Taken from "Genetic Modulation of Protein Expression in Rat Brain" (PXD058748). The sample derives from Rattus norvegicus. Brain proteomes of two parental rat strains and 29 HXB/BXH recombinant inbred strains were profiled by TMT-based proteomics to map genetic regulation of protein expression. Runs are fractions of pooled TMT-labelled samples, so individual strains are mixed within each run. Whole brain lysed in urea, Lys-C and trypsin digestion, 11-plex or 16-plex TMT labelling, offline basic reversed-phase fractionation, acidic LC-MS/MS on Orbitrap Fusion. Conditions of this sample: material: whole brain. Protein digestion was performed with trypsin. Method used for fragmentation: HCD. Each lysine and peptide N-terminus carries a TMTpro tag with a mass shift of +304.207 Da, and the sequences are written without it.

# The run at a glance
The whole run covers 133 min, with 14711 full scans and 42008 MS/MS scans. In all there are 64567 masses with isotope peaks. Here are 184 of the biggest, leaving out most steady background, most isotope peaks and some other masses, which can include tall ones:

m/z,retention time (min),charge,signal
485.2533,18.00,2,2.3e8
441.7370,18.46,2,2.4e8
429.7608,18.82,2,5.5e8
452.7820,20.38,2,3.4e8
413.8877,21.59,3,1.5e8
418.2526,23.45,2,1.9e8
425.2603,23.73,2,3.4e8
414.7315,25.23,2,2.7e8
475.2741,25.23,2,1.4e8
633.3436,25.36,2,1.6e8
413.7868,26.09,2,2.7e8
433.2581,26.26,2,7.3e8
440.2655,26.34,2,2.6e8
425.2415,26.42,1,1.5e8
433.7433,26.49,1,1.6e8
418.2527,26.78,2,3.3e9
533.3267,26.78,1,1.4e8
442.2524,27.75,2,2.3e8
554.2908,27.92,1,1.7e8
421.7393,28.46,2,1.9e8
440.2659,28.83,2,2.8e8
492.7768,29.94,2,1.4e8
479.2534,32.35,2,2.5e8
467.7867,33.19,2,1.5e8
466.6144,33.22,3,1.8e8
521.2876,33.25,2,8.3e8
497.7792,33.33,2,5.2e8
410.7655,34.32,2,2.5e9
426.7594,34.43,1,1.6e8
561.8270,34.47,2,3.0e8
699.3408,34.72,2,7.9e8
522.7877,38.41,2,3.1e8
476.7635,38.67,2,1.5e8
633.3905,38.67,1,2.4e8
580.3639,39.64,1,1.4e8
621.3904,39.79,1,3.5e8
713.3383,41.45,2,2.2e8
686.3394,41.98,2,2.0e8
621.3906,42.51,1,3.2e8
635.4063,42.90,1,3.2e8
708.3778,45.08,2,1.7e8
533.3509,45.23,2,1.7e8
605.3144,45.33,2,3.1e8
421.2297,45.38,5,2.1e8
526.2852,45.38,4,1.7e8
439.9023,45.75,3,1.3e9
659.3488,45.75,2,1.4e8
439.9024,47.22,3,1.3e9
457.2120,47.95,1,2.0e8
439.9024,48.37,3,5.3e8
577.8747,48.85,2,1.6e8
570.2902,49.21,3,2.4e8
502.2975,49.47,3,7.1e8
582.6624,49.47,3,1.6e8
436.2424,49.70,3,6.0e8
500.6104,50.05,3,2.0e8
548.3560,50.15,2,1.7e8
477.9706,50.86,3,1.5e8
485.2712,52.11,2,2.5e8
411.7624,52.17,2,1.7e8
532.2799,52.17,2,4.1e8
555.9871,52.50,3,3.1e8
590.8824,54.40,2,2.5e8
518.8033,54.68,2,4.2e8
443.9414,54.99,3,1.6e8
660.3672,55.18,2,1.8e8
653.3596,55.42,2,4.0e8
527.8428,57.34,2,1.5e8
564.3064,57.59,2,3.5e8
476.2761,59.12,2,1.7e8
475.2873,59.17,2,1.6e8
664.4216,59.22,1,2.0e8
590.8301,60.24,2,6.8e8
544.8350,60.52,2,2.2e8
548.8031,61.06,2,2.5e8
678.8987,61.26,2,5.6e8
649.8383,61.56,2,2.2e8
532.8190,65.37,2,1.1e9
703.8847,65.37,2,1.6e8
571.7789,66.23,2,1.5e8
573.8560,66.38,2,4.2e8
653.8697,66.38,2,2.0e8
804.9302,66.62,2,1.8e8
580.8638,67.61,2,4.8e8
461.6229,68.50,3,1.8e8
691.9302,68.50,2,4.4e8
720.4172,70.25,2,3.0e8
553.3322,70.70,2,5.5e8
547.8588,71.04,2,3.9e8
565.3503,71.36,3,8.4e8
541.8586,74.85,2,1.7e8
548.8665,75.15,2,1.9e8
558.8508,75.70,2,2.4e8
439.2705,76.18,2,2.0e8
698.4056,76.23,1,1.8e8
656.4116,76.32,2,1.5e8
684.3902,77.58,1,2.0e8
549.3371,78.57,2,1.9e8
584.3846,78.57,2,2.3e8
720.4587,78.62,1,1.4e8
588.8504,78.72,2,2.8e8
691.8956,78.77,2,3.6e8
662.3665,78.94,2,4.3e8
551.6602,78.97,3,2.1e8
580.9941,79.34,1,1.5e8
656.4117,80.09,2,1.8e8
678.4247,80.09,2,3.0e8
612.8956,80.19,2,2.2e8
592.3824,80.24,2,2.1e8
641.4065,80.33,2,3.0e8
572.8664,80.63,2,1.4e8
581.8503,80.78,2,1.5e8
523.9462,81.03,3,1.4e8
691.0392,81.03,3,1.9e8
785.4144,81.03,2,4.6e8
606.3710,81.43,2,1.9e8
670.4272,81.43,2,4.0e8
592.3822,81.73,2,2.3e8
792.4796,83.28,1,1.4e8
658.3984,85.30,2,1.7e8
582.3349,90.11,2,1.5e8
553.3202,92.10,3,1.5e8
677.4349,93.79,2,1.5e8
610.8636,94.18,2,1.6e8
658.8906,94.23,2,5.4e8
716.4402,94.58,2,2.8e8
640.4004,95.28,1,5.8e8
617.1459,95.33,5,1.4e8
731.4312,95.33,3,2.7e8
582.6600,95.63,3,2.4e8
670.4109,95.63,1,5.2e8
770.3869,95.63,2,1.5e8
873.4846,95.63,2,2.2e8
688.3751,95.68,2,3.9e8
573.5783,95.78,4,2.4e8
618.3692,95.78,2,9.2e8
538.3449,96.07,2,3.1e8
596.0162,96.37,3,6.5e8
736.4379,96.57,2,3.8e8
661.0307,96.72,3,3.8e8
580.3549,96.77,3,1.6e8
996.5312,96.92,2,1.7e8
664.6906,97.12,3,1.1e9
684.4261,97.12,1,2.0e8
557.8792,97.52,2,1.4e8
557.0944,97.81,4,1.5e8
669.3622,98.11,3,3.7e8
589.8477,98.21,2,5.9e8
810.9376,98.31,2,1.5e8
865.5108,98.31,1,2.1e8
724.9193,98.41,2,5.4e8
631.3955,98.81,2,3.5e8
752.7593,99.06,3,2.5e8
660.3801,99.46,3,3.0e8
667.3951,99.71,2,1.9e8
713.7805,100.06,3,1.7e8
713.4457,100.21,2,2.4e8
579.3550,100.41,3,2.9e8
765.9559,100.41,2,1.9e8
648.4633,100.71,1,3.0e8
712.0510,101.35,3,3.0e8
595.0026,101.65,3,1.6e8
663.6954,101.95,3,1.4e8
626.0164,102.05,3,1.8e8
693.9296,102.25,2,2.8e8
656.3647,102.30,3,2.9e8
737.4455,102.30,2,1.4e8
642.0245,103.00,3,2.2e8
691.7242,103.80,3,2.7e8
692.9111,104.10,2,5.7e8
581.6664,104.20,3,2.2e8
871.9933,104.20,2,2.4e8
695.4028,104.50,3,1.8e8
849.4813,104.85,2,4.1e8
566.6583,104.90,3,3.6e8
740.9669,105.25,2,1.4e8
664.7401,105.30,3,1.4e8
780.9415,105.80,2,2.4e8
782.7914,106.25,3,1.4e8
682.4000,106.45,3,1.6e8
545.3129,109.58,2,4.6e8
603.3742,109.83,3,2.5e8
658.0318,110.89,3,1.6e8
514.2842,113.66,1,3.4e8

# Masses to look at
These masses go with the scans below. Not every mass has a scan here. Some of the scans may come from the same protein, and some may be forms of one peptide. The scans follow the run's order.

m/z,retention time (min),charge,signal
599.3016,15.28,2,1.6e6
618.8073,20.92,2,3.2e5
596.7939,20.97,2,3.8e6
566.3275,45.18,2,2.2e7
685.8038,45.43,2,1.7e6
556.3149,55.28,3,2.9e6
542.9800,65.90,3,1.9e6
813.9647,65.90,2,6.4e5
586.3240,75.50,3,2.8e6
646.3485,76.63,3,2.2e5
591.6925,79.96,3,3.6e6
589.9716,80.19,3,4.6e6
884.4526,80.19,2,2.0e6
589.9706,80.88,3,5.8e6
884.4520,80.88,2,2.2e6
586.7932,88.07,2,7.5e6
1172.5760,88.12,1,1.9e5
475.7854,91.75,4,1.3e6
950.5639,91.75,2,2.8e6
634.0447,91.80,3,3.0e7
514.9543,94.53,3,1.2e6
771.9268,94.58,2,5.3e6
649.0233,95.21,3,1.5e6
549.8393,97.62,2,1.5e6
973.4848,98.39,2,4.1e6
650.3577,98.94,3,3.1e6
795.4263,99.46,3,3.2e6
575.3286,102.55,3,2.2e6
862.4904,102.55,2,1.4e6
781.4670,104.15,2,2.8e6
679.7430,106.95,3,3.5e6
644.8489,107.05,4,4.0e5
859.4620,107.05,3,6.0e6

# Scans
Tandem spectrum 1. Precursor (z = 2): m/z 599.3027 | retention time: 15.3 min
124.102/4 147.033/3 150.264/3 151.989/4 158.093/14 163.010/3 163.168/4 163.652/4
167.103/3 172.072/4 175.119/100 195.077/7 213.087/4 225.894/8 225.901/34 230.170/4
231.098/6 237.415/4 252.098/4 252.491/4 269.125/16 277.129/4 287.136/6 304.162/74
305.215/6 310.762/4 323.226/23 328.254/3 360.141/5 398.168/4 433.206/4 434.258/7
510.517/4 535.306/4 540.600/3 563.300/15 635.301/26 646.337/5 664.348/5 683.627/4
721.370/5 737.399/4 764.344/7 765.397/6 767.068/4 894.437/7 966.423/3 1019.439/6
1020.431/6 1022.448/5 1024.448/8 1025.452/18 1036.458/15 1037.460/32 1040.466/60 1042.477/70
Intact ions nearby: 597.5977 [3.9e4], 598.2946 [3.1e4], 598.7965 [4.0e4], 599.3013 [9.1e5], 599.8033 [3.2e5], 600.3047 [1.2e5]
Assignments: 175.119 y1 | 304.162 y2 | 635.301 y5 | 563.300 b2 | 158.093 y1-17 | 894.437 b5 | 434.258 b1 | 764.344 y6 | 305.215 tag ion | 287.136 y2-17 | 765.397 b4 | 360.141 internal TEE | 664.348 b3 | 646.337 b3-18 | 433.206 y3 | 535.306 a2 | 737.399 a4
Leading candidate: EETTEER
Reliability: near certain, 99%
Source protein: E3 ubiquitin-protein ligase RNF123 (Rnf123, D3ZXK7)

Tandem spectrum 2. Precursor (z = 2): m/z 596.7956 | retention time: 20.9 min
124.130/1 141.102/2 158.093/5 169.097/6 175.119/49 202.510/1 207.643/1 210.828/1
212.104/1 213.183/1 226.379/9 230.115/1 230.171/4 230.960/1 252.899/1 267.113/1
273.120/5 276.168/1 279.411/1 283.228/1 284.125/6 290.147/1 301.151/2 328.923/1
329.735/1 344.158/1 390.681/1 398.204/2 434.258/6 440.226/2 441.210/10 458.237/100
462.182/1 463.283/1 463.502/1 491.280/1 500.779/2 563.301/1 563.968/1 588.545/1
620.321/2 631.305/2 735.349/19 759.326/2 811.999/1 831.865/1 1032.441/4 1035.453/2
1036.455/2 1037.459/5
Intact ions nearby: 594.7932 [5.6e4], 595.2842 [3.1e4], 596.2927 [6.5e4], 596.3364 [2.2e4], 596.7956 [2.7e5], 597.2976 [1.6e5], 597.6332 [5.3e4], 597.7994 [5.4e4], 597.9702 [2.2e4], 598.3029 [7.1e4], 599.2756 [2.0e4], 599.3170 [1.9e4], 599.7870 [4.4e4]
Assignments: 458.237 y4 | 175.119 y1 | 735.349 b4 | 441.210 y4-17 | 284.125 internal DPA | 169.097 internal PA | 434.258 b1 | 158.093 y1-17 | 273.120 y2-17 | 440.226 y4-18 | 141.102 internal PA-28 | 759.326 y7 | 620.321 b3 | 344.158 y3-17 | 491.280 b2 | 290.147 y2 | 463.283 a2
Leading candidate: EGEDPADR
Reliability: very likely, 95%
Source protein: Phospholipase D2 (Pld2, P70498)

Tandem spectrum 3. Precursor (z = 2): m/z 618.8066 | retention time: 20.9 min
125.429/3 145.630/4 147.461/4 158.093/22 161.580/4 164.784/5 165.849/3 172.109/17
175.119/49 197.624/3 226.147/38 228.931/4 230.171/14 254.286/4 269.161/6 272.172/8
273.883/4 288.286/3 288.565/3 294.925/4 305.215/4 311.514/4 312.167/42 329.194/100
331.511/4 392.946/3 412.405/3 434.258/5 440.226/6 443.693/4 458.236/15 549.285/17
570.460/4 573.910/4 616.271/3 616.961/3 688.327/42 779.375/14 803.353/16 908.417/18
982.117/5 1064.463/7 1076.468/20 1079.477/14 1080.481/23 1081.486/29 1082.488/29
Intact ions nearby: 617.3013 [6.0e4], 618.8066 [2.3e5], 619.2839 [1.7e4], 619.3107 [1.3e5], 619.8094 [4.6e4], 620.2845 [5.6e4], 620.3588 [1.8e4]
Assignments: 329.194 y3 | 175.119 y1 | 688.327 y6 | 312.167 y3-17 | 158.093 y1-17 | 908.417 b5 | 549.285 b2 | 803.353 y7 | 458.236 y4 | 779.375 b4 | 440.226 y4-18 | 434.258 b1 | 305.215 tag ion
Leading candidate: EDTEEPGR
Reliability: near certain, 98%
Source protein: Heparan-sulfate 6-O-sulfotransferase (Hs6st1, D4A6E6)

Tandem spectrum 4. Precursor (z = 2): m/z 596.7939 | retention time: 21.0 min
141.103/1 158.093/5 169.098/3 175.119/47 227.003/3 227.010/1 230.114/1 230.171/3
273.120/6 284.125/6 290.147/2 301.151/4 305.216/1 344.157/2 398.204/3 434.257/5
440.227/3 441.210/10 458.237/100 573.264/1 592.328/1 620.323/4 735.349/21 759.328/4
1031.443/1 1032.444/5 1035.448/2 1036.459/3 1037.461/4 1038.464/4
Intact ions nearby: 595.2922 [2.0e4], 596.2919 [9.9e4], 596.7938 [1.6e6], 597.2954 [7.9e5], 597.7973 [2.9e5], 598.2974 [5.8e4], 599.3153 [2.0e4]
Same precursor as scan 2 and at about the same time. The peaks in common include that scan's b1, b3, b4, y1, y2, y4 and y7.
Assignments: 458.237 y4 | 175.119 y1 | 735.349 b4 | 441.210 y4-17 | 284.125 internal DPA | 273.120 y2-17 | 158.093 y1-17 | 434.257 b1 | 759.328 y7 | 620.323 b3 | 169.098 internal PA | 440.227 y4-18 | 290.147 y2 | 344.157 y3-17 | 305.216 tag ion | 573.264 y5 | 592.328 a3 | 141.103 internal PA-28
Leading candidate: EGEDPADR
Reliability: near certain, 98%
Source protein: Phospholipase D2 (Pld2, P70498)

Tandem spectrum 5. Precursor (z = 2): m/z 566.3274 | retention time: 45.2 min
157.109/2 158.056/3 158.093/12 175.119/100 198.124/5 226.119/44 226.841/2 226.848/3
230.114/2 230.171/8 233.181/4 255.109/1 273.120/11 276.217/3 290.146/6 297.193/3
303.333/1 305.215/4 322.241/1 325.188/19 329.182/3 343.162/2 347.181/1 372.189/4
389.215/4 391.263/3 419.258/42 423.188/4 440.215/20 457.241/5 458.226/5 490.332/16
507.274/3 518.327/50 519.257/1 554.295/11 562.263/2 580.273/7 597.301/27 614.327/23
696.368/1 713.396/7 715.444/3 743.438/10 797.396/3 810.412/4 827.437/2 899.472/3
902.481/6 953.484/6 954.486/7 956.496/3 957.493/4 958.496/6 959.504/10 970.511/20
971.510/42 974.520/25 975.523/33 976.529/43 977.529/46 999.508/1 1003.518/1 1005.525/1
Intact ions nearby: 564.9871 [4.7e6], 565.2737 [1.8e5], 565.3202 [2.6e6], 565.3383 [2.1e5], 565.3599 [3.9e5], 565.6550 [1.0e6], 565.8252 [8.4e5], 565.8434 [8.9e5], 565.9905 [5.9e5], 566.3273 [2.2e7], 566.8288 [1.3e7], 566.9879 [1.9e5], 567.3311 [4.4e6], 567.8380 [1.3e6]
Assignments: 175.119 y1 | 518.327 b2 | 226.119 internal PQ | 419.258 b1 | 597.301 y5-17 | 614.327 y5 | 440.215 internal PQVD | 325.188 internal VPQ | 490.332 a2 | 158.093 y1-17 | 273.120 y2-17 | 743.438 b4 | 713.396 y6 | 290.146 y2 | 198.124 internal PQ-28 | 372.189 y3-17 | 305.215 tag ion | 389.215 y3 | 391.263 a1 | 715.444 a4 | 343.162 internal QVD | 157.109 y1-18 | 696.368 y6-17
Leading candidate: NVPQVDR
Reliability: very likely, 90%
Source protein: Ubiquitin carboxyl-terminal hydrolase 8 (Usp8, D3ZN39)

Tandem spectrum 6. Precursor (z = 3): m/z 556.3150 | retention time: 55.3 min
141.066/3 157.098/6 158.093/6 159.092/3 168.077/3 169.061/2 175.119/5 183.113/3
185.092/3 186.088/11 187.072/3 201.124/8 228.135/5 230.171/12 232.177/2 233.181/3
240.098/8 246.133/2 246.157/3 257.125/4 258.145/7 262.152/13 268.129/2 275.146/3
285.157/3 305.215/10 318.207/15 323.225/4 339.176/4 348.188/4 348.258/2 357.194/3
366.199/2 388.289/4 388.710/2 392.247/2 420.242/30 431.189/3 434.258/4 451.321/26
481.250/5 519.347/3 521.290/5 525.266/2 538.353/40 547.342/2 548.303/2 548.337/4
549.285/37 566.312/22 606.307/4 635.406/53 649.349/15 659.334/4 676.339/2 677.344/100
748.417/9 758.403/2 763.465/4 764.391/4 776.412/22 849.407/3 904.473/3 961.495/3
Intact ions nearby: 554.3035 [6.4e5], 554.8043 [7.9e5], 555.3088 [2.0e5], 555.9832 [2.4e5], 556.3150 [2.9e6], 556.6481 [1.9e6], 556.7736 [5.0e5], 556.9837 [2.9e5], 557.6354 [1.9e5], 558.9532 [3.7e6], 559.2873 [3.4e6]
Assignments: 677.344 b3 | 635.406 y3 | 538.353 y2 | 549.285 b2 | 420.242 b1 | 451.321 y1 | 776.412 b4 | 318.207 y3^2 | 649.349 a3 | 186.088 internal QG | 305.215 tag ion | 748.417 a4 | 157.098 internal PS-28 | 158.093 internal QG-28 | 521.290 a2 | 228.135 internal QV | 763.465 y5 | 257.125 internal QGA | 659.334 b3-18 | 285.157 internal VQG | 904.473 b5 | 961.495 b6 | 185.092 internal PS | 392.247 a1 | 758.403 b4-18
Leading candidate: DEQVQGAPSK
Reliability: near certain, 99%
Source protein: Neuroendocrine convertase 1 (Pcsk1, P28840)

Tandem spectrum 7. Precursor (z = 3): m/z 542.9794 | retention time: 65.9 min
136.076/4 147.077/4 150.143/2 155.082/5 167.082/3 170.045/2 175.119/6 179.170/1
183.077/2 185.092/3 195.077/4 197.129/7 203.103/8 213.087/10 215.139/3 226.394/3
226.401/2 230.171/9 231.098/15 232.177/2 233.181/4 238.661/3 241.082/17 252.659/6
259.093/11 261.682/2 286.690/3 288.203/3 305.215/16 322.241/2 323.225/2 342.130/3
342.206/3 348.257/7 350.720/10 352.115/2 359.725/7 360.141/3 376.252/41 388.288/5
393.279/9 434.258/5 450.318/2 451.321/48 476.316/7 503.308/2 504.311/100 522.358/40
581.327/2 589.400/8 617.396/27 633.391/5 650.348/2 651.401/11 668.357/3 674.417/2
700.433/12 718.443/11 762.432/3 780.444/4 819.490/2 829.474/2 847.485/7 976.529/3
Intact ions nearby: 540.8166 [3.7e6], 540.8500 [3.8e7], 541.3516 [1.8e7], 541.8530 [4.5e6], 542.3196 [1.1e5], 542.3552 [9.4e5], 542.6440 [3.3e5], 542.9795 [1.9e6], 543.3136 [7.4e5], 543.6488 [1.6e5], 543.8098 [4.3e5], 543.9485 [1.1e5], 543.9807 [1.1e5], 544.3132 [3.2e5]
Assignments: 504.311 b2 | 451.321 y1 | 376.252 b1 | 522.358 y2 | 617.396 b3 | 241.082 internal EE-18 | 305.215 tag ion | 231.098 internal TE | 700.433 b4-18 | 718.443 b4 | 651.401 y3 | 259.093 internal EE | 213.087 internal TE-18 | 203.103 internal TE-28 | 589.400 a3 | 847.485 b5 | 476.316 a2 | 197.129 internal IT-18 | 348.257 a1 | 633.391 y3-18 | 780.444 y4 | 976.529 b6 | 360.141 internal TEE | 762.432 y4-18 | 342.130 internal TEE-18 | 215.139 internal IT | 829.474 b5-18 | 819.490 a5 | 261.682 y2^2
Leading candidate: AQITEEEAK
Reliability: near certain, 99%
Source protein: Merlin (Nf2, Q63648)

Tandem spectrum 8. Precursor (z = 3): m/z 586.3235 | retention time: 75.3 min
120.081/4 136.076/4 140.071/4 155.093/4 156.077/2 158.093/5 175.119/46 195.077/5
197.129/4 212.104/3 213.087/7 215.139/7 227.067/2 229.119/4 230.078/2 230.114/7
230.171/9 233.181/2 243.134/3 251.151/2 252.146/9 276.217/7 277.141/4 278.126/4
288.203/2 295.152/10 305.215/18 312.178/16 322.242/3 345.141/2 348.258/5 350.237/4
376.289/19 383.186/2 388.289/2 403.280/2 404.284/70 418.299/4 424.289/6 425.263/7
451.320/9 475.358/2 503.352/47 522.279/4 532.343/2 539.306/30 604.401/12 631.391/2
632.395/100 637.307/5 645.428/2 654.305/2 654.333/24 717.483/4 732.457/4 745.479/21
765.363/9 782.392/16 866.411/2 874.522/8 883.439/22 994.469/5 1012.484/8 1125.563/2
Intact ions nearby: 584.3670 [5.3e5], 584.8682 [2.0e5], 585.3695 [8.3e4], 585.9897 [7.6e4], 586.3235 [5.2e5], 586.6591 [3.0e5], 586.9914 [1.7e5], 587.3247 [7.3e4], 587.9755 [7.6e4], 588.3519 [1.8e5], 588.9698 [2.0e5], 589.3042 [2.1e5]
Assignments: 632.395 b3 | 404.284 b1 | 503.352 b2 | 175.119 y1 | 539.306 y4 | 654.333 y5 | 883.439 y7 | 745.479 b4 | 376.289 a1 | 305.215 tag ion | 312.178 y2 | 782.392 y6 | 604.401 a3 | 295.152 y2-17 | 765.363 y6-17 | 874.522 b5 | 1012.484 y8 | 230.114 internal TQ | 215.139 internal EL-28 | 425.263 y3 | 994.469 y8-18 | 158.093 y1-17 | 637.307 y5-17 | 717.483 a4 | 522.279 y4-17 | 229.119 internal VE | 243.134 internal EL | 212.104 internal TQ-18 | 1125.563 y9 | 251.151 internal IH | 383.186 y6-17^2 | 866.411 y7-17 | 230.078 internal DN | 475.358 a2 | 345.141 internal TQD
Leading candidate: VVELETQDNIHR
Reliability: near certain, 99%
Source protein: Ecotropic viral integration site 5-like (Evi5l, A0A0G2K1A4)

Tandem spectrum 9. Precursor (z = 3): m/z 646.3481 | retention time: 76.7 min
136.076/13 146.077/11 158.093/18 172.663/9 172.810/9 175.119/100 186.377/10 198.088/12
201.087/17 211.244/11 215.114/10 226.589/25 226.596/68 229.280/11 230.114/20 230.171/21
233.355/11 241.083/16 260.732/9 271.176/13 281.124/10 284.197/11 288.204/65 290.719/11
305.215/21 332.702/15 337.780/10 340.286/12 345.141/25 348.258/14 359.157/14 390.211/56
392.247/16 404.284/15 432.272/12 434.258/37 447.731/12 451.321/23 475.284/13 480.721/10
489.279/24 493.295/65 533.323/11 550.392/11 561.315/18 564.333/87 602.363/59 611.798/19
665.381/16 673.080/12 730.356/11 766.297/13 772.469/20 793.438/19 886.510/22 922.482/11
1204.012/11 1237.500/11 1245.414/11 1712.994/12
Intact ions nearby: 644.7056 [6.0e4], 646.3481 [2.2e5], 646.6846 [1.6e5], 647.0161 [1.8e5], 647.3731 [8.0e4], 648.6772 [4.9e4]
Assignments: 175.119 y1 | 564.333 b3 | 493.295 b2 | 602.363 y6 | 390.211 y4 | 489.279 y5 | 886.510 y9 | 305.215 tag ion | 230.114 internal TQ | 772.469 y8 | 793.438 b5 | 158.093 y1-17 | 392.247 b1 | 665.381 b4 | 359.157 internal TQE | 475.284 b2-18 | 284.197 internal GLL | 922.482 b6
Leading candidate: STATQEENGLLVGGTR
Reliability: near certain, 99%
Source protein: Zinc finger protein 219 (Zfp219, A6KEF7)

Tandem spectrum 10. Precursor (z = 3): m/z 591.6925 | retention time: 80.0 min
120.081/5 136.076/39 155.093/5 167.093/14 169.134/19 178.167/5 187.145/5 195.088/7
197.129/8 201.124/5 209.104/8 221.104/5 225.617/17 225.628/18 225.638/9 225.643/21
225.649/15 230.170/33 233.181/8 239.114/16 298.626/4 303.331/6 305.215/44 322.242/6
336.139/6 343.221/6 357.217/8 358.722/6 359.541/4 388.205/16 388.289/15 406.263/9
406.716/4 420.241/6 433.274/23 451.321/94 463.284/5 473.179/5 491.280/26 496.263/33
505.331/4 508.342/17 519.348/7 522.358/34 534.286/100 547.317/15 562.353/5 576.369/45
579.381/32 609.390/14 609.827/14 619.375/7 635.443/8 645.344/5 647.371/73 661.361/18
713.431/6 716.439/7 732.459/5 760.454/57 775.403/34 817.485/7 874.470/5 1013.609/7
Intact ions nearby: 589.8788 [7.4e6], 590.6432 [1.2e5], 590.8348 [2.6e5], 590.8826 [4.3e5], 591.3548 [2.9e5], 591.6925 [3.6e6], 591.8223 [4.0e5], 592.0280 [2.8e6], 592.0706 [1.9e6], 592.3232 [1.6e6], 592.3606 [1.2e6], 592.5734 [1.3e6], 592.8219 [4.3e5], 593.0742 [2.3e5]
Assignments: 534.286 b2 | 451.321 y1 | 647.371 b3 | 760.454 b4 | 305.215 tag ion | 579.381 y2 | 619.375 a3 | 817.485 y4 | 716.439 y3 | 1013.609 y6 | 358.722 y3^2 | 562.353 y2-17 | 732.459 a4
Leading candidate: NDLIPVTHQK
Reliability: near certain, 99%
Source protein: Protocadherin 9 (Pcdh9, A0A8I5ZK96)

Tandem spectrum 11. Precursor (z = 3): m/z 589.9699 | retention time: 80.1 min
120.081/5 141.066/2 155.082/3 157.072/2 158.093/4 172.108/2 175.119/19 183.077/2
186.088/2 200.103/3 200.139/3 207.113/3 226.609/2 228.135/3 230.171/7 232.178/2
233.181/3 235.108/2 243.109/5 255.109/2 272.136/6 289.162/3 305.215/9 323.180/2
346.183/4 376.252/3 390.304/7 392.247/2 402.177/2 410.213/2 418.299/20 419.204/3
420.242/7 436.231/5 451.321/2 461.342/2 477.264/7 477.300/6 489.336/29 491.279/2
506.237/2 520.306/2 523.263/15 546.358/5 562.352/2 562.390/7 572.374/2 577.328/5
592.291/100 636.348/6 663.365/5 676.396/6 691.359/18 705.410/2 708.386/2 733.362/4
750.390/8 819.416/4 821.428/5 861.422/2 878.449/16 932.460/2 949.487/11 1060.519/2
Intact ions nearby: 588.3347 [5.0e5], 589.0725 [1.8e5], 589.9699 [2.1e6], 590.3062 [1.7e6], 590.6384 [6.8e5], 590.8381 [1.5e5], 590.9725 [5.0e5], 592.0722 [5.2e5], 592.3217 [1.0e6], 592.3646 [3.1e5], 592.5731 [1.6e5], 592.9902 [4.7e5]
Assignments: 592.291 b3 | 175.119 y1 | 691.359 b4 | 878.449 y8 | 523.263 y4 | 949.487 y9 | 305.215 tag ion | 750.390 y6 | 477.264 b2 | 420.242 b1 | 272.136 y2-17 | 636.348 y5 | 436.231 y3 | 821.428 y7 | 243.109 internal GAN | 120.081 Imm-F | 663.365 a4 | 819.416 b5 | 158.093 y1-17 | 733.362 y6-17 | 200.103 internal QA | 228.135 internal VQ | 200.139 internal VQ-28 | 289.162 y2 | 419.204 y3-17 | 207.113 internal SF-28 | 186.088 internal AN | 506.237 y4-17 | 861.422 y8-17 | 932.460 y9-17 | 235.108 internal SF | 172.108 internal QA-28 | 1060.519 y10-17 | 392.247 a1
Leading candidate: DGDVQAGANLSFNR
Reliability: near certain, 99%
Source protein: Cytoplasmic dynein 1 intermediate chain 1 (Dync1i1, Q63100)

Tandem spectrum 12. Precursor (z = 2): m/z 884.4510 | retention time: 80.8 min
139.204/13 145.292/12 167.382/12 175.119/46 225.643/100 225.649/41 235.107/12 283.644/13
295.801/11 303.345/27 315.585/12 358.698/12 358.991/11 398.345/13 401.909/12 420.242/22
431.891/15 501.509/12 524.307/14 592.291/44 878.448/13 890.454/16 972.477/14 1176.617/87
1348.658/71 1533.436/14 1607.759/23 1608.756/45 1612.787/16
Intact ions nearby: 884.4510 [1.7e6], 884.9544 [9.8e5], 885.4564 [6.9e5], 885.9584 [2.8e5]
Same neutral mass as scan 11, at another charge. Recurring here: that scan's b1, b3, y1 and y8.
Assignments: 1176.617 y11 | 1348.658 y13 | 175.119 y1 | 592.291 b3 | 420.242 b1 | 890.454 b6 | 878.448 y8
Leading candidate: DGDVQAGANLSFNR
Reliability: very likely, 90%
Source protein: Cytoplasmic dynein 1 intermediate chain 1 (Dync1i1, Q63100)

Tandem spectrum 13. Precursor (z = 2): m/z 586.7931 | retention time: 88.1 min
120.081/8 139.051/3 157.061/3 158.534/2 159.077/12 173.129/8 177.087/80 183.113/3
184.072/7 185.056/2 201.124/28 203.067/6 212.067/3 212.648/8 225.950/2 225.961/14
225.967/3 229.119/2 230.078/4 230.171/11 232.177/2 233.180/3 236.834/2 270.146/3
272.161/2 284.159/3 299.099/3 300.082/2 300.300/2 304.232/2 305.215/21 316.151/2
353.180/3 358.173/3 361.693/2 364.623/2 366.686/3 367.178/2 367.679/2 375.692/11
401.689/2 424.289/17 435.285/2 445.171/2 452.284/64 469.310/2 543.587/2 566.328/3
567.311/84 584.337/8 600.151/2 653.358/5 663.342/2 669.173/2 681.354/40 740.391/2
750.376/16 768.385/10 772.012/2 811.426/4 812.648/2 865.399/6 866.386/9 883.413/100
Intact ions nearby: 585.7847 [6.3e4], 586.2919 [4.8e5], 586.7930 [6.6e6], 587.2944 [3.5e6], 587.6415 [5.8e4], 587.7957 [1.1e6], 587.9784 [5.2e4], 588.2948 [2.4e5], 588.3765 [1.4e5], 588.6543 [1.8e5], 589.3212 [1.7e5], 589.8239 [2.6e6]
Assignments: 883.413 b5 | 567.311 b2 | 177.087 y2 | 452.284 b1 | 681.354 b3 | 201.124 internal LS | 305.215 tag ion | 424.289 a1 | 750.376 b4-18 | 159.077 y2-18 | 768.385 b4 | 866.386 b5-17 | 120.081 Imm-F | 173.129 internal LS-28 | 203.067 internal SD | 865.399 b5-18 | 653.358 a3 | 230.078 internal DN | 183.113 internal LS-18 | 316.151 internal SDL | 229.119 internal DL | 663.342 b3-18 | 185.056 internal SD-18 | 272.161 y3-18 | 740.391 a4
Leading candidate: FDNSDLSA
Reliability: near certain, 99%
Source protein: Poly(U)-binding-splicing factor PUF60 (Puf60, Q9WV25)

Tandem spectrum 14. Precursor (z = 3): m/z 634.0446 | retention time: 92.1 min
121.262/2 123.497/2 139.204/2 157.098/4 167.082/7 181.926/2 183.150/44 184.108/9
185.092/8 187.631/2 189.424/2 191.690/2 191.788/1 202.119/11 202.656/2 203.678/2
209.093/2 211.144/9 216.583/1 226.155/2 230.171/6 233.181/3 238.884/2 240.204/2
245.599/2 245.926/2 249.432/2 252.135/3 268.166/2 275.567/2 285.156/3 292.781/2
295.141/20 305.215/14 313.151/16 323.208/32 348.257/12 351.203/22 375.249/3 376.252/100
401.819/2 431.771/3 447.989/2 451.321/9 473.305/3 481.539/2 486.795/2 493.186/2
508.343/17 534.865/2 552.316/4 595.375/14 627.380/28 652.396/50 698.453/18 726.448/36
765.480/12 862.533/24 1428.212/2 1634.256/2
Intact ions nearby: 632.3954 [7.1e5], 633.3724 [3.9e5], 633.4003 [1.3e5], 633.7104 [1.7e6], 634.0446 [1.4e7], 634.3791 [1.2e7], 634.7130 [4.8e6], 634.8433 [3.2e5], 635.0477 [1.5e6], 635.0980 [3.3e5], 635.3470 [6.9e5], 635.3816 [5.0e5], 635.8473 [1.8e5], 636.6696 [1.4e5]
Assignments: 376.252 b1 | 652.396 y4 | 183.150 internal PI-28 | 726.448 b5 | 627.380 b4 | 862.533 y6 | 351.203 internal PPGV | 295.141 internal PSQ-18 | 698.453 a5 | 508.343 y2 | 313.151 internal PSQ | 305.215 tag ion | 595.375 y3 | 765.480 y5 | 348.257 a1 | 451.321 y1 | 211.144 internal PI | 185.092 internal PS | 167.082 internal PS-18 | 157.098 internal GV | 252.135 internal PPG | 473.305 b2 | 431.771 y6^2 | 268.166 internal PIG | 486.795 y7-18^2
Leading candidate: APPGVPSQPIGSGK
Reliability: near certain, 99%
Source protein: Isoform 4 of Dynamin-1 (Dnm1, P21575-4)

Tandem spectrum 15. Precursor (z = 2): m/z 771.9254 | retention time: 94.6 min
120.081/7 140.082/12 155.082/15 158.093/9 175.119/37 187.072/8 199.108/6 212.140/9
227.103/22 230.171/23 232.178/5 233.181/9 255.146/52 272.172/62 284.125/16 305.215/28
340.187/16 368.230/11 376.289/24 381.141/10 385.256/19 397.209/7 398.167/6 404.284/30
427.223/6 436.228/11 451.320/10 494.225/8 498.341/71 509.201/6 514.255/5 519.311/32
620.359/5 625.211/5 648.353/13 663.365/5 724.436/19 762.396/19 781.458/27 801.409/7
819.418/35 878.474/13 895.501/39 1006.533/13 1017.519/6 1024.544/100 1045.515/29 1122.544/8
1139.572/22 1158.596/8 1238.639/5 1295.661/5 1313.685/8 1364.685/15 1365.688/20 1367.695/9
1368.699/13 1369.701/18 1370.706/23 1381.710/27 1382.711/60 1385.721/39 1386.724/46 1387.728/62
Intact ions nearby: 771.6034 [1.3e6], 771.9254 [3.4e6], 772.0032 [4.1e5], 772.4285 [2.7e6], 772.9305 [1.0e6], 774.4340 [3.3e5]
Assignments: 1024.544 y9 | 498.341 y4 | 272.172 y2 | 255.146 y2-17 | 895.501 y8 | 175.119 y1 | 819.418 b5 | 519.311 b2 | 404.284 b1 | 1045.515 b7 | 305.215 tag ion | 781.458 y7 | 376.289 a1 | 1139.572 y10 | 227.103 internal PE | 724.436 y6 | 385.256 y3 | 762.396 b4 | 340.187 internal PEL | 284.125 internal GPE | 155.082 internal GP | 1006.533 y9-18 | 878.474 y8-17 | 648.353 b3 | 368.230 y3-17 | 158.093 y1-17 | 1158.596 b8 | 1122.544 y10-17 | 801.409 b5-18 | 397.209 internal GPEL | 1017.519 a7 | 199.108 internal PE-28 | 398.167 internal ENGP | 620.359 a3
Leading candidate: VDENGPELLPR
Reliability: near certain, 99%
Source protein: Stalled ribosome sensor GCN1 (Gcn1, F1LRI5)

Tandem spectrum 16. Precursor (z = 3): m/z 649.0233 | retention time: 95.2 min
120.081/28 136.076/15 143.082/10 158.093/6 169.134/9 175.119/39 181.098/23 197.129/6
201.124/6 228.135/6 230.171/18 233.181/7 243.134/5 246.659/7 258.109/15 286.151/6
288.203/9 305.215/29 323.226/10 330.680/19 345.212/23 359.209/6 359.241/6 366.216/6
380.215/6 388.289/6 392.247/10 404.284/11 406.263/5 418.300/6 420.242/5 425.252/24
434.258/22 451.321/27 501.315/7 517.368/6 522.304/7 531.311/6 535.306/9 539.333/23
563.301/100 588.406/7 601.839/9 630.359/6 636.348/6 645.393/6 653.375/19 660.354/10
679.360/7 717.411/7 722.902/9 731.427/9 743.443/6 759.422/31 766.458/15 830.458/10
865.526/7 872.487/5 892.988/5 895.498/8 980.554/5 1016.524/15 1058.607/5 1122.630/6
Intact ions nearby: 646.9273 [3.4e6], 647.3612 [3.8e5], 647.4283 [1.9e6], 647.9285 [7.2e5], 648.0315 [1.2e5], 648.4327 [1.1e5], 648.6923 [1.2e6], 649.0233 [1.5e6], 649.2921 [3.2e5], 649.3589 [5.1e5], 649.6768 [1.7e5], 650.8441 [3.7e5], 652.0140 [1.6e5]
Assignments: 563.301 b2 | 175.119 y1 | 759.422 b4 | 305.215 tag ion | 539.333 y5-64 | 434.258 b1 | 653.375 y6-64 | 258.109 internal AAD | 1016.524 b7 | 766.458 y7-64 | 830.458 b5 | 660.354 b3 | 731.427 a4 | 535.306 a2 | 288.203 y2 | 865.526 y8-64 | 158.093 y1-17 | 359.241 y3 | 1122.630 y11-64 | 406.263 a1 | 980.554 y9-64
Leading candidate: EEPVAADVINPM[Oxidation]ALR
Reliability: very likely, 90%
Source protein: U4/U6.U5 tri-snRNP-associated protein 1 (Sart1, Q5XIW8)
Probable second peptide in the scan: IRQEEIEIEVVQR (3+), giving 501.315 y4 | 630.359 y5 | 743.443 y6 | 872.487 y7

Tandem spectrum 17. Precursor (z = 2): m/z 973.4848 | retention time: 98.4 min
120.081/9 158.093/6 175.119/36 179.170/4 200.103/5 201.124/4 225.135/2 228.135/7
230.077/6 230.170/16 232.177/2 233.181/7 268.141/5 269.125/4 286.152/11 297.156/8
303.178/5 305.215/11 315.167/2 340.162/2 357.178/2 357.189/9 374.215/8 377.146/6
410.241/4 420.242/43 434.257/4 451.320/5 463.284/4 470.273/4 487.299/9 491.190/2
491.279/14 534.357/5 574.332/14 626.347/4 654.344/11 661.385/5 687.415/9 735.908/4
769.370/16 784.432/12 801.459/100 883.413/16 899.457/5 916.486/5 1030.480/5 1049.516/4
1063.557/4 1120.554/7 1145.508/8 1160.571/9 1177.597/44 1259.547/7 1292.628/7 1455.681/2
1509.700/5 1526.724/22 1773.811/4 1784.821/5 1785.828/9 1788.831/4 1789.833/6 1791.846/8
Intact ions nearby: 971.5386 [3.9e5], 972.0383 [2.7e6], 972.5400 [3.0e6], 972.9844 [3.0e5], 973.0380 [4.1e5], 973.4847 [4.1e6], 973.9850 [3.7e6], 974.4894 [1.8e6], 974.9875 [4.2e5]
Assignments: 1177.597 y10 | 420.242 b1 | 175.119 y1 | 1526.724 y13 | 769.370 b4 | 883.413 b5 | 491.279 b2 | 654.344 b3 | 305.215 tag ion | 1160.571 y10-17 | 297.156 internal NVT-18 | 1292.628 y11 | 158.093 y1-17 | 1509.700 y13-17 | 463.284 a2 | 626.347 a3 | 1063.557 y9 | 315.167 internal NVT | 1455.681 y12
Leading candidate: DAYDNVTIDMELSR
Reliability: very likely, 90%
Source protein: Proline dehydrogenase (Prodh, F1MAR6)

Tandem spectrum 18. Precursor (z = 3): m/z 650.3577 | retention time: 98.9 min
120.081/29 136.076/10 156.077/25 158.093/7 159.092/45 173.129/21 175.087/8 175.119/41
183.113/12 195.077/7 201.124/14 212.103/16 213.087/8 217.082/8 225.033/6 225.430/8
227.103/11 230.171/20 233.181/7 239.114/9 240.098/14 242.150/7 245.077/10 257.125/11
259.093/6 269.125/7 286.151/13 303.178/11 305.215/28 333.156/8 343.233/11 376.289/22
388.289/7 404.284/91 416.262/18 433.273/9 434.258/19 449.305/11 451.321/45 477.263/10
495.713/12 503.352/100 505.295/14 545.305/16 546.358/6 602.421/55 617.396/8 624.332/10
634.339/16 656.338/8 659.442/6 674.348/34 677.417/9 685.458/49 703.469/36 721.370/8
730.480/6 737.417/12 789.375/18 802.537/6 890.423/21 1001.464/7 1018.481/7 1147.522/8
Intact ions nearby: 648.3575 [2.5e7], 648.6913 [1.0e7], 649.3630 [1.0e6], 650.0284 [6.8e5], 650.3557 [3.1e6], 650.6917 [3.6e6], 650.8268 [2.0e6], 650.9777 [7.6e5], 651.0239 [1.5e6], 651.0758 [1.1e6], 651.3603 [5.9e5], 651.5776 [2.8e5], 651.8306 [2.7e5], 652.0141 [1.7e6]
Assignments: 503.352 b2 | 404.284 b1 | 602.421 b3 | 685.458 b4-18 | 175.119 y1 | 703.469 b4 | 674.348 y5 | 305.215 tag ion | 376.289 a1 | 890.423 y7 | 173.129 internal VT-28 | 789.375 y6 | 416.262 y3 | 545.305 y4 | 201.124 internal VT | 286.151 y2-17 | 183.113 internal VT-18 | 303.178 y2 | 245.077 internal DE | 1147.522 y9 | 217.082 internal TD | 656.338 y5-18 | 242.150 internal LQ | 158.093 y1-17 | 1018.481 y8 | 1001.464 y8-17 | 259.093 internal EE | 802.537 b5
Leading candidate: VVVTVEQTDEELQR
Reliability: near certain, 99%
Source protein: Serine palmitoyltransferase 1 (Sptlc1, D4A2H2)

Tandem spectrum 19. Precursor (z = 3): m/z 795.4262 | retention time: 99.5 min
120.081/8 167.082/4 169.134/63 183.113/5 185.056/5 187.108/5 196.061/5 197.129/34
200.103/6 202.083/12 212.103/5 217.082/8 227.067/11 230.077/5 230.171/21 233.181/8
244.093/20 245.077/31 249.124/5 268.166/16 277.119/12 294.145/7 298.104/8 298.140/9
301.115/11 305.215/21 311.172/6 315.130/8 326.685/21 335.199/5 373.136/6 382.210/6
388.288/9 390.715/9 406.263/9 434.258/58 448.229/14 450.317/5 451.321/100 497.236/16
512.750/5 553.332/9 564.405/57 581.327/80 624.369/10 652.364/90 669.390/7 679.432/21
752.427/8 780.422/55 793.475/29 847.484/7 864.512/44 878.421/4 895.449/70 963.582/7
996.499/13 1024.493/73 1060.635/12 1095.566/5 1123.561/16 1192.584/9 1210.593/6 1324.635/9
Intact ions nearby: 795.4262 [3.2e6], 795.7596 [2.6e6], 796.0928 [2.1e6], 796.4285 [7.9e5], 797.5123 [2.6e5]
Assignments: 451.321 y1 | 652.364 b3 | 581.327 b2 | 1024.493 b6 | 895.449 b5 | 169.134 internal PV-28 | 434.258 b1 | 564.405 y2 | 780.422 b4 | 864.512 y5 | 197.129 internal PV | 245.077 internal DE | 793.475 y4 | 679.432 y3 | 305.215 tag ion | 244.093 internal QD | 497.236 internal PVAND | 268.166 internal PVA | 1123.561 b7 | 996.499 a6 | 1060.635 y7 | 202.083 internal SN | 227.067 internal DE-18 | 301.115 internal AND | 624.369 a3 | 1192.584 b8-18 | 553.332 a2 | 406.263 a1 | 1324.635 b9 | 120.081 Imm-F | 752.427 a4 | 315.130 internal AQD | 217.082 internal DE-28 | 847.484 y5-17 | 963.582 y6 | 1210.593 b8 | 382.210 internal NPVA | 311.172 internal NPV | 200.103 internal AQ | 373.136 internal QDE | 1095.566 a7 | 212.103 internal NP | 230.077 internal ND | 187.108 internal VS | 878.421 b5-17
Leading candidate: EFAQDEVSNPVANDIK
Reliability: near certain, 99%
Source protein: Ubiquitin carboxyl-terminal hydrolase 54 (Usp54, Q6IE24)

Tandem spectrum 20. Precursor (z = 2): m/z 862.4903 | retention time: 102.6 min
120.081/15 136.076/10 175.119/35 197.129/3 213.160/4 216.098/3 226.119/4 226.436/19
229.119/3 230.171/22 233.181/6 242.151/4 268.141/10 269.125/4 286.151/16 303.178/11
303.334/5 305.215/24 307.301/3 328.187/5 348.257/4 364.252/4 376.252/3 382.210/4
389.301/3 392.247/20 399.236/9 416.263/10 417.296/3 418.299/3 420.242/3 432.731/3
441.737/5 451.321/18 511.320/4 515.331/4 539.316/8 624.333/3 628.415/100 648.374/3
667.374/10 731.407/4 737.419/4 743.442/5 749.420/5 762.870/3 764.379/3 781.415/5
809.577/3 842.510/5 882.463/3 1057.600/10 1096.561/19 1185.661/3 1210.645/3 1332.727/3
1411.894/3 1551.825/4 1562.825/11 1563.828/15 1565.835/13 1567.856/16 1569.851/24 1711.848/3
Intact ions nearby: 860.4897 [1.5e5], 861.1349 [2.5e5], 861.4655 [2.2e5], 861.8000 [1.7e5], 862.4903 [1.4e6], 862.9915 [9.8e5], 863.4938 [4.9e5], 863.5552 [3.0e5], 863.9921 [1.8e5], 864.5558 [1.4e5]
Assignments: 628.415 y5 | 175.119 y1 | 305.215 tag ion | 392.247 b1 | 1096.561 b7 | 286.151 y2-17 | 120.081 Imm-F | 303.178 y2 | 667.374 b3 | 1057.600 y9 | 416.263 y3 | 399.236 y3-17 | 539.316 b2 | 328.187 internal VDL | 781.415 b4 | 743.442 y6 | 842.510 y7 | 213.160 internal LV | 364.252 a1 | 515.331 y4 | 242.151 internal IQ | 511.320 a2 | 882.463 b5 | 1332.727 y11 | 229.119 internal DL | 216.098 internal NT | 1185.661 y10
Leading candidate: SFQNTVDLVIQR
Reliability: near certain, 99%
Source protein: Leucine-rich repeat-containing protein 7 (Lrrc7, P70587)

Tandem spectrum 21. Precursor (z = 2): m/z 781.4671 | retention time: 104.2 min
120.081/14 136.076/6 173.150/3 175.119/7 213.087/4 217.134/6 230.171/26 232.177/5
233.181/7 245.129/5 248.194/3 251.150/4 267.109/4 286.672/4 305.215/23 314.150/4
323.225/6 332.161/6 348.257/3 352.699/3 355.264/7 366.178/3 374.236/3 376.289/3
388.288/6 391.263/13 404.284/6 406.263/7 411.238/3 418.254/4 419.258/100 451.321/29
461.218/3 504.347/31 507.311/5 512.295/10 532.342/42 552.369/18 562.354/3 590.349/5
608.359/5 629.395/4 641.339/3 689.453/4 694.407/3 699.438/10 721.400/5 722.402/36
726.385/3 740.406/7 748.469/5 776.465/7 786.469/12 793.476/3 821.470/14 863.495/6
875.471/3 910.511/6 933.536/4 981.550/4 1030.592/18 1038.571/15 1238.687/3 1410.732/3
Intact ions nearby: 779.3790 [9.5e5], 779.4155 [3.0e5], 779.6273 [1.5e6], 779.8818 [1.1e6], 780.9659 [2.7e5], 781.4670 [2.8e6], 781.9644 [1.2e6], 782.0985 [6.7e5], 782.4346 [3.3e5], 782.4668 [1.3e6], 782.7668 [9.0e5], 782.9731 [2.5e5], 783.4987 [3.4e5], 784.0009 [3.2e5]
Assignments: 419.258 b1 | 532.342 b2 | 504.347 a2 | 451.321 y1 | 305.215 tag ion | 552.369 y2 | 1030.592 y6 | 120.081 Imm-F | 391.263 a1 | 786.469 y4 | 699.438 y3 | 776.465 b4 | 863.495 b5 | 332.161 internal PFS | 217.134 internal PF-28 | 245.129 internal PF | 748.469 a4 | 629.395 b3 | 314.150 internal PFS-18 | 933.536 y5
Leading candidate: NLPFSFTK
Reliability: near certain, 99%
Source protein: Leucine-rich repeat-containing protein 7 (Lrrc7, P70587)

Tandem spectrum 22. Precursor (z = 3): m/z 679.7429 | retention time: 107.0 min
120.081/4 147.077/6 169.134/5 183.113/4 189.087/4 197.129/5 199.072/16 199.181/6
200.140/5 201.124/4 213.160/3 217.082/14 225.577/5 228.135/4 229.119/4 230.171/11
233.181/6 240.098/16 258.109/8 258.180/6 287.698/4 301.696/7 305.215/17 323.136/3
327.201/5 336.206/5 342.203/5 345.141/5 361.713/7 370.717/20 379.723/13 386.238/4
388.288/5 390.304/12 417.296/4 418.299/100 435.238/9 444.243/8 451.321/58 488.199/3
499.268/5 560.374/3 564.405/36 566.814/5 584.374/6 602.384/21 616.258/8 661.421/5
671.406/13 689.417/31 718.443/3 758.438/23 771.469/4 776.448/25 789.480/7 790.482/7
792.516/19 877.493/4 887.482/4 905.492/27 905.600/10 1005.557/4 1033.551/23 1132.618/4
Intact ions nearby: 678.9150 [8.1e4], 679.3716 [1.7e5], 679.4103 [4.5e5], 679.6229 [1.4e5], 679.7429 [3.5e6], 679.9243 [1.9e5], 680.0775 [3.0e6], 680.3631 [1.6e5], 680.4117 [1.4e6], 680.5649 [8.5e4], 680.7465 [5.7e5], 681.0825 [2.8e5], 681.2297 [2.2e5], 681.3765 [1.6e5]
Assignments: 418.299 b1 | 451.321 y1 | 564.405 y2 | 689.417 b4 | 905.492 b6 | 776.448 b5 | 758.438 b5-18 | 1033.551 b7 | 602.384 b3 | 792.516 y4 | 305.215 tag ion | 199.072 internal SE-18 | 240.098 internal EQ-18 | 217.082 internal SE | 671.406 b4-18 | 390.304 a1 | 905.600 y5 | 616.258 internal PSSSEQ | 258.109 internal EQ | 584.374 b3-18 | 661.421 y3-18 | 345.141 internal SEQ | 200.140 internal QV-28 | 342.203 internal ILD | 877.493 a6 | 1132.618 b8 | 189.087 internal SE-28 | 1005.557 a7 | 201.124 internal LD-28 | 887.482 b6-18 | 228.135 internal QV | 229.119 internal LD | 213.160 internal VI | 488.199 internal PSSSE
Leading candidate: LPSSSEQVILDLK
Reliability: near certain, 99%
Source protein: MTSS I-BAR domain containing 1 (Mtss1, A0ABK0LKU5)

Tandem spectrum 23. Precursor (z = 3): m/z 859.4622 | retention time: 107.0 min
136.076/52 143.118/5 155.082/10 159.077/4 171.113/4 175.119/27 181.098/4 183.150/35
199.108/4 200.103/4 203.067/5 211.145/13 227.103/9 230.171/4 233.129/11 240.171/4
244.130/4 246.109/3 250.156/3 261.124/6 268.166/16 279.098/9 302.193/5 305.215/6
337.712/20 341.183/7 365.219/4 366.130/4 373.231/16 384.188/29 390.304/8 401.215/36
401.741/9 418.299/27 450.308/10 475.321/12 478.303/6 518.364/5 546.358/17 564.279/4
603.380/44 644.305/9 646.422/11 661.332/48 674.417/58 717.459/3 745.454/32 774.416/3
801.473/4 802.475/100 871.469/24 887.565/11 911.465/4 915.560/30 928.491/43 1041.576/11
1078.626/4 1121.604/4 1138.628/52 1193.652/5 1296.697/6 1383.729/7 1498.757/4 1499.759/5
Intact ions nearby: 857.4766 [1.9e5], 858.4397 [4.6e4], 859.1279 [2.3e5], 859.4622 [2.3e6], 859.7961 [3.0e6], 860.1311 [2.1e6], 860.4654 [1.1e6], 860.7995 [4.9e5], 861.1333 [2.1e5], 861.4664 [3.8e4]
Assignments: 802.475 b7 | 674.417 b5 | 136.076 Imm-Y | 1138.628 y10 | 661.332 y5 | 603.380 b4 | 928.491 y8 | 401.215 y3 | 183.150 internal PL-28 | 745.454 b6 | 915.560 b8 | 384.188 y3-17 | 175.119 y1 | 418.299 b1 | 871.469 y7 | 546.358 b3 | 268.166 internal PLG | 211.145 internal PL | 475.321 b2 | 233.129 internal PY-28 | 1041.576 y9 | 646.422 a5 | 887.565 a8 | 155.082 internal GP | 644.305 y5-17 | 227.103 internal PE | 279.098 internal YD | 390.304 a1 | 1383.729 y13 | 1296.697 y12 | 261.124 internal PY | 478.303 internal PLGPL | 305.215 tag ion | 143.118 internal GL-28 | 1499.759 y14 13C | 1193.652 b10 | 203.067 internal DS | 518.364 a3 | 171.113 internal GL | 1498.757 y14 | 1078.626 b9 | 564.279 y4 | 911.465 y8-17 | 159.077 internal GT | 199.108 internal TP | 200.103 internal AGA | 181.098 internal TP-18 | 1121.604 y10-17 | 366.130 internal YDS | 365.219 internal PLGP | 246.109 internal SGT | 774.416 y6 | 717.459 a6
Leading candidate: LGAGAAGLYDSGTPLGPLPYPER
Reliability: near certain, 99%
Source protein: SH3 and multiple ankyrin repeat domains protein 3 (Shank3, Q9JLU4)

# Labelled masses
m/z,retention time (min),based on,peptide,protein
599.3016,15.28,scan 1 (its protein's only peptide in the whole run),EETTEER,Rnf123 (rests on one peptide)
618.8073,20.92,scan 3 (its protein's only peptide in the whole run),EDTEEPGR,Hs6st1 (rests on one peptide)
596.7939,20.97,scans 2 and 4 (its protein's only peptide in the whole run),EGEDPADR,Pld2 (rests on one peptide)
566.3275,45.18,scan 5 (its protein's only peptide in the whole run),NVPQVDR,Usp8 (rests on one peptide)
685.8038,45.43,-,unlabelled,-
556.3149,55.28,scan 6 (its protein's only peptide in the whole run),DEQVQGAPSK,Pcsk1 (rests on one peptide)
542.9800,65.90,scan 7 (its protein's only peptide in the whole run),AQITEEEAK,Nf2 (rests on one peptide)
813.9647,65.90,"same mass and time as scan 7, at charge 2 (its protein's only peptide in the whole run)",AQITEEEAK,Nf2 (rests on one peptide)
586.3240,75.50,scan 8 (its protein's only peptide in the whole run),VVELETQDNIHR,Evi5l (rests on one peptide)
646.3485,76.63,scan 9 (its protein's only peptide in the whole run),STATQEENGLLVGGTR,Zfp219 (rests on one peptide)
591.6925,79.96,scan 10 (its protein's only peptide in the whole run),NDLIPVTHQK,Pcdh9 (rests on one peptide)
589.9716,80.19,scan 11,DGDVQAGANLSFNR,Dync1i1
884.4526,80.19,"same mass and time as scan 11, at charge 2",DGDVQAGANLSFNR,Dync1i1
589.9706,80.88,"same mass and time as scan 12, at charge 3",DGDVQAGANLSFNR,Dync1i1
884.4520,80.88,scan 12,DGDVQAGANLSFNR,Dync1i1
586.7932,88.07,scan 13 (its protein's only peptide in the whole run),FDNSDLSA,Puf60 (rests on one peptide)
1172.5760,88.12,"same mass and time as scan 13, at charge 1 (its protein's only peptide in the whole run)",FDNSDLSA,Puf60 (rests on one peptide)
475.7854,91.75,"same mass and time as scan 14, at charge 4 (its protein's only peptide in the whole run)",APPGVPSQPIGSGK,Dnm1 (rests on one peptide)
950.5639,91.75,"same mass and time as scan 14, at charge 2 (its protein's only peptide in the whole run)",APPGVPSQPIGSGK,Dnm1 (rests on one peptide)
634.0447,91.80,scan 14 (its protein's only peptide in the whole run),APPGVPSQPIGSGK,Dnm1 (rests on one peptide)
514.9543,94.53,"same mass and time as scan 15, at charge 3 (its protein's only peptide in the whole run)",VDENGPELLPR,Gcn1 (rests on one peptide)
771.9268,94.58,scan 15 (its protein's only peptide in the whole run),VDENGPELLPR,Gcn1 (rests on one peptide)
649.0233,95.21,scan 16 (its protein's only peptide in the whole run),EEPVAADVINPM[Oxidation]ALR,Sart1 (rests on one peptide)
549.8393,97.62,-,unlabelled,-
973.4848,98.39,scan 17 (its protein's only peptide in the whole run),DAYDNVTIDMELSR,Prodh (rests on one peptide)
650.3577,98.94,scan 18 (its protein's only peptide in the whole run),VVVTVEQTDEELQR,Sptlc1 (rests on one peptide)
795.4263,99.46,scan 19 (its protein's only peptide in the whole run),EFAQDEVSNPVANDIK,Usp54 (rests on one peptide)
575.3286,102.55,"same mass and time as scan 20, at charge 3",SFQNTVDLVIQR,Lrrc7
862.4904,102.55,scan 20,SFQNTVDLVIQR,Lrrc7
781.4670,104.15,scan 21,NLPFSFTK,Lrrc7
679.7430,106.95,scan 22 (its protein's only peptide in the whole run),LPSSSEQVILDLK,Mtss1 (rests on one peptide)
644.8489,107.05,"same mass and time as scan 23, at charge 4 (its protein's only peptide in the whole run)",LGAGAAGLYDSGTPLGPLPYPER,Shank3 (rests on one peptide)
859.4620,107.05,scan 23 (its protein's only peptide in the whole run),LGAGAAGLYDSGTPLGPLPYPER,Shank3 (rests on one peptide)

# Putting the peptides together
- Scans 20 and 21: 2 peptides of Leucine-rich repeat-containing protein 7 (Lrrc7, P70587). These scans cover residues 382-389 and 1475-1486 of its 1490 residues.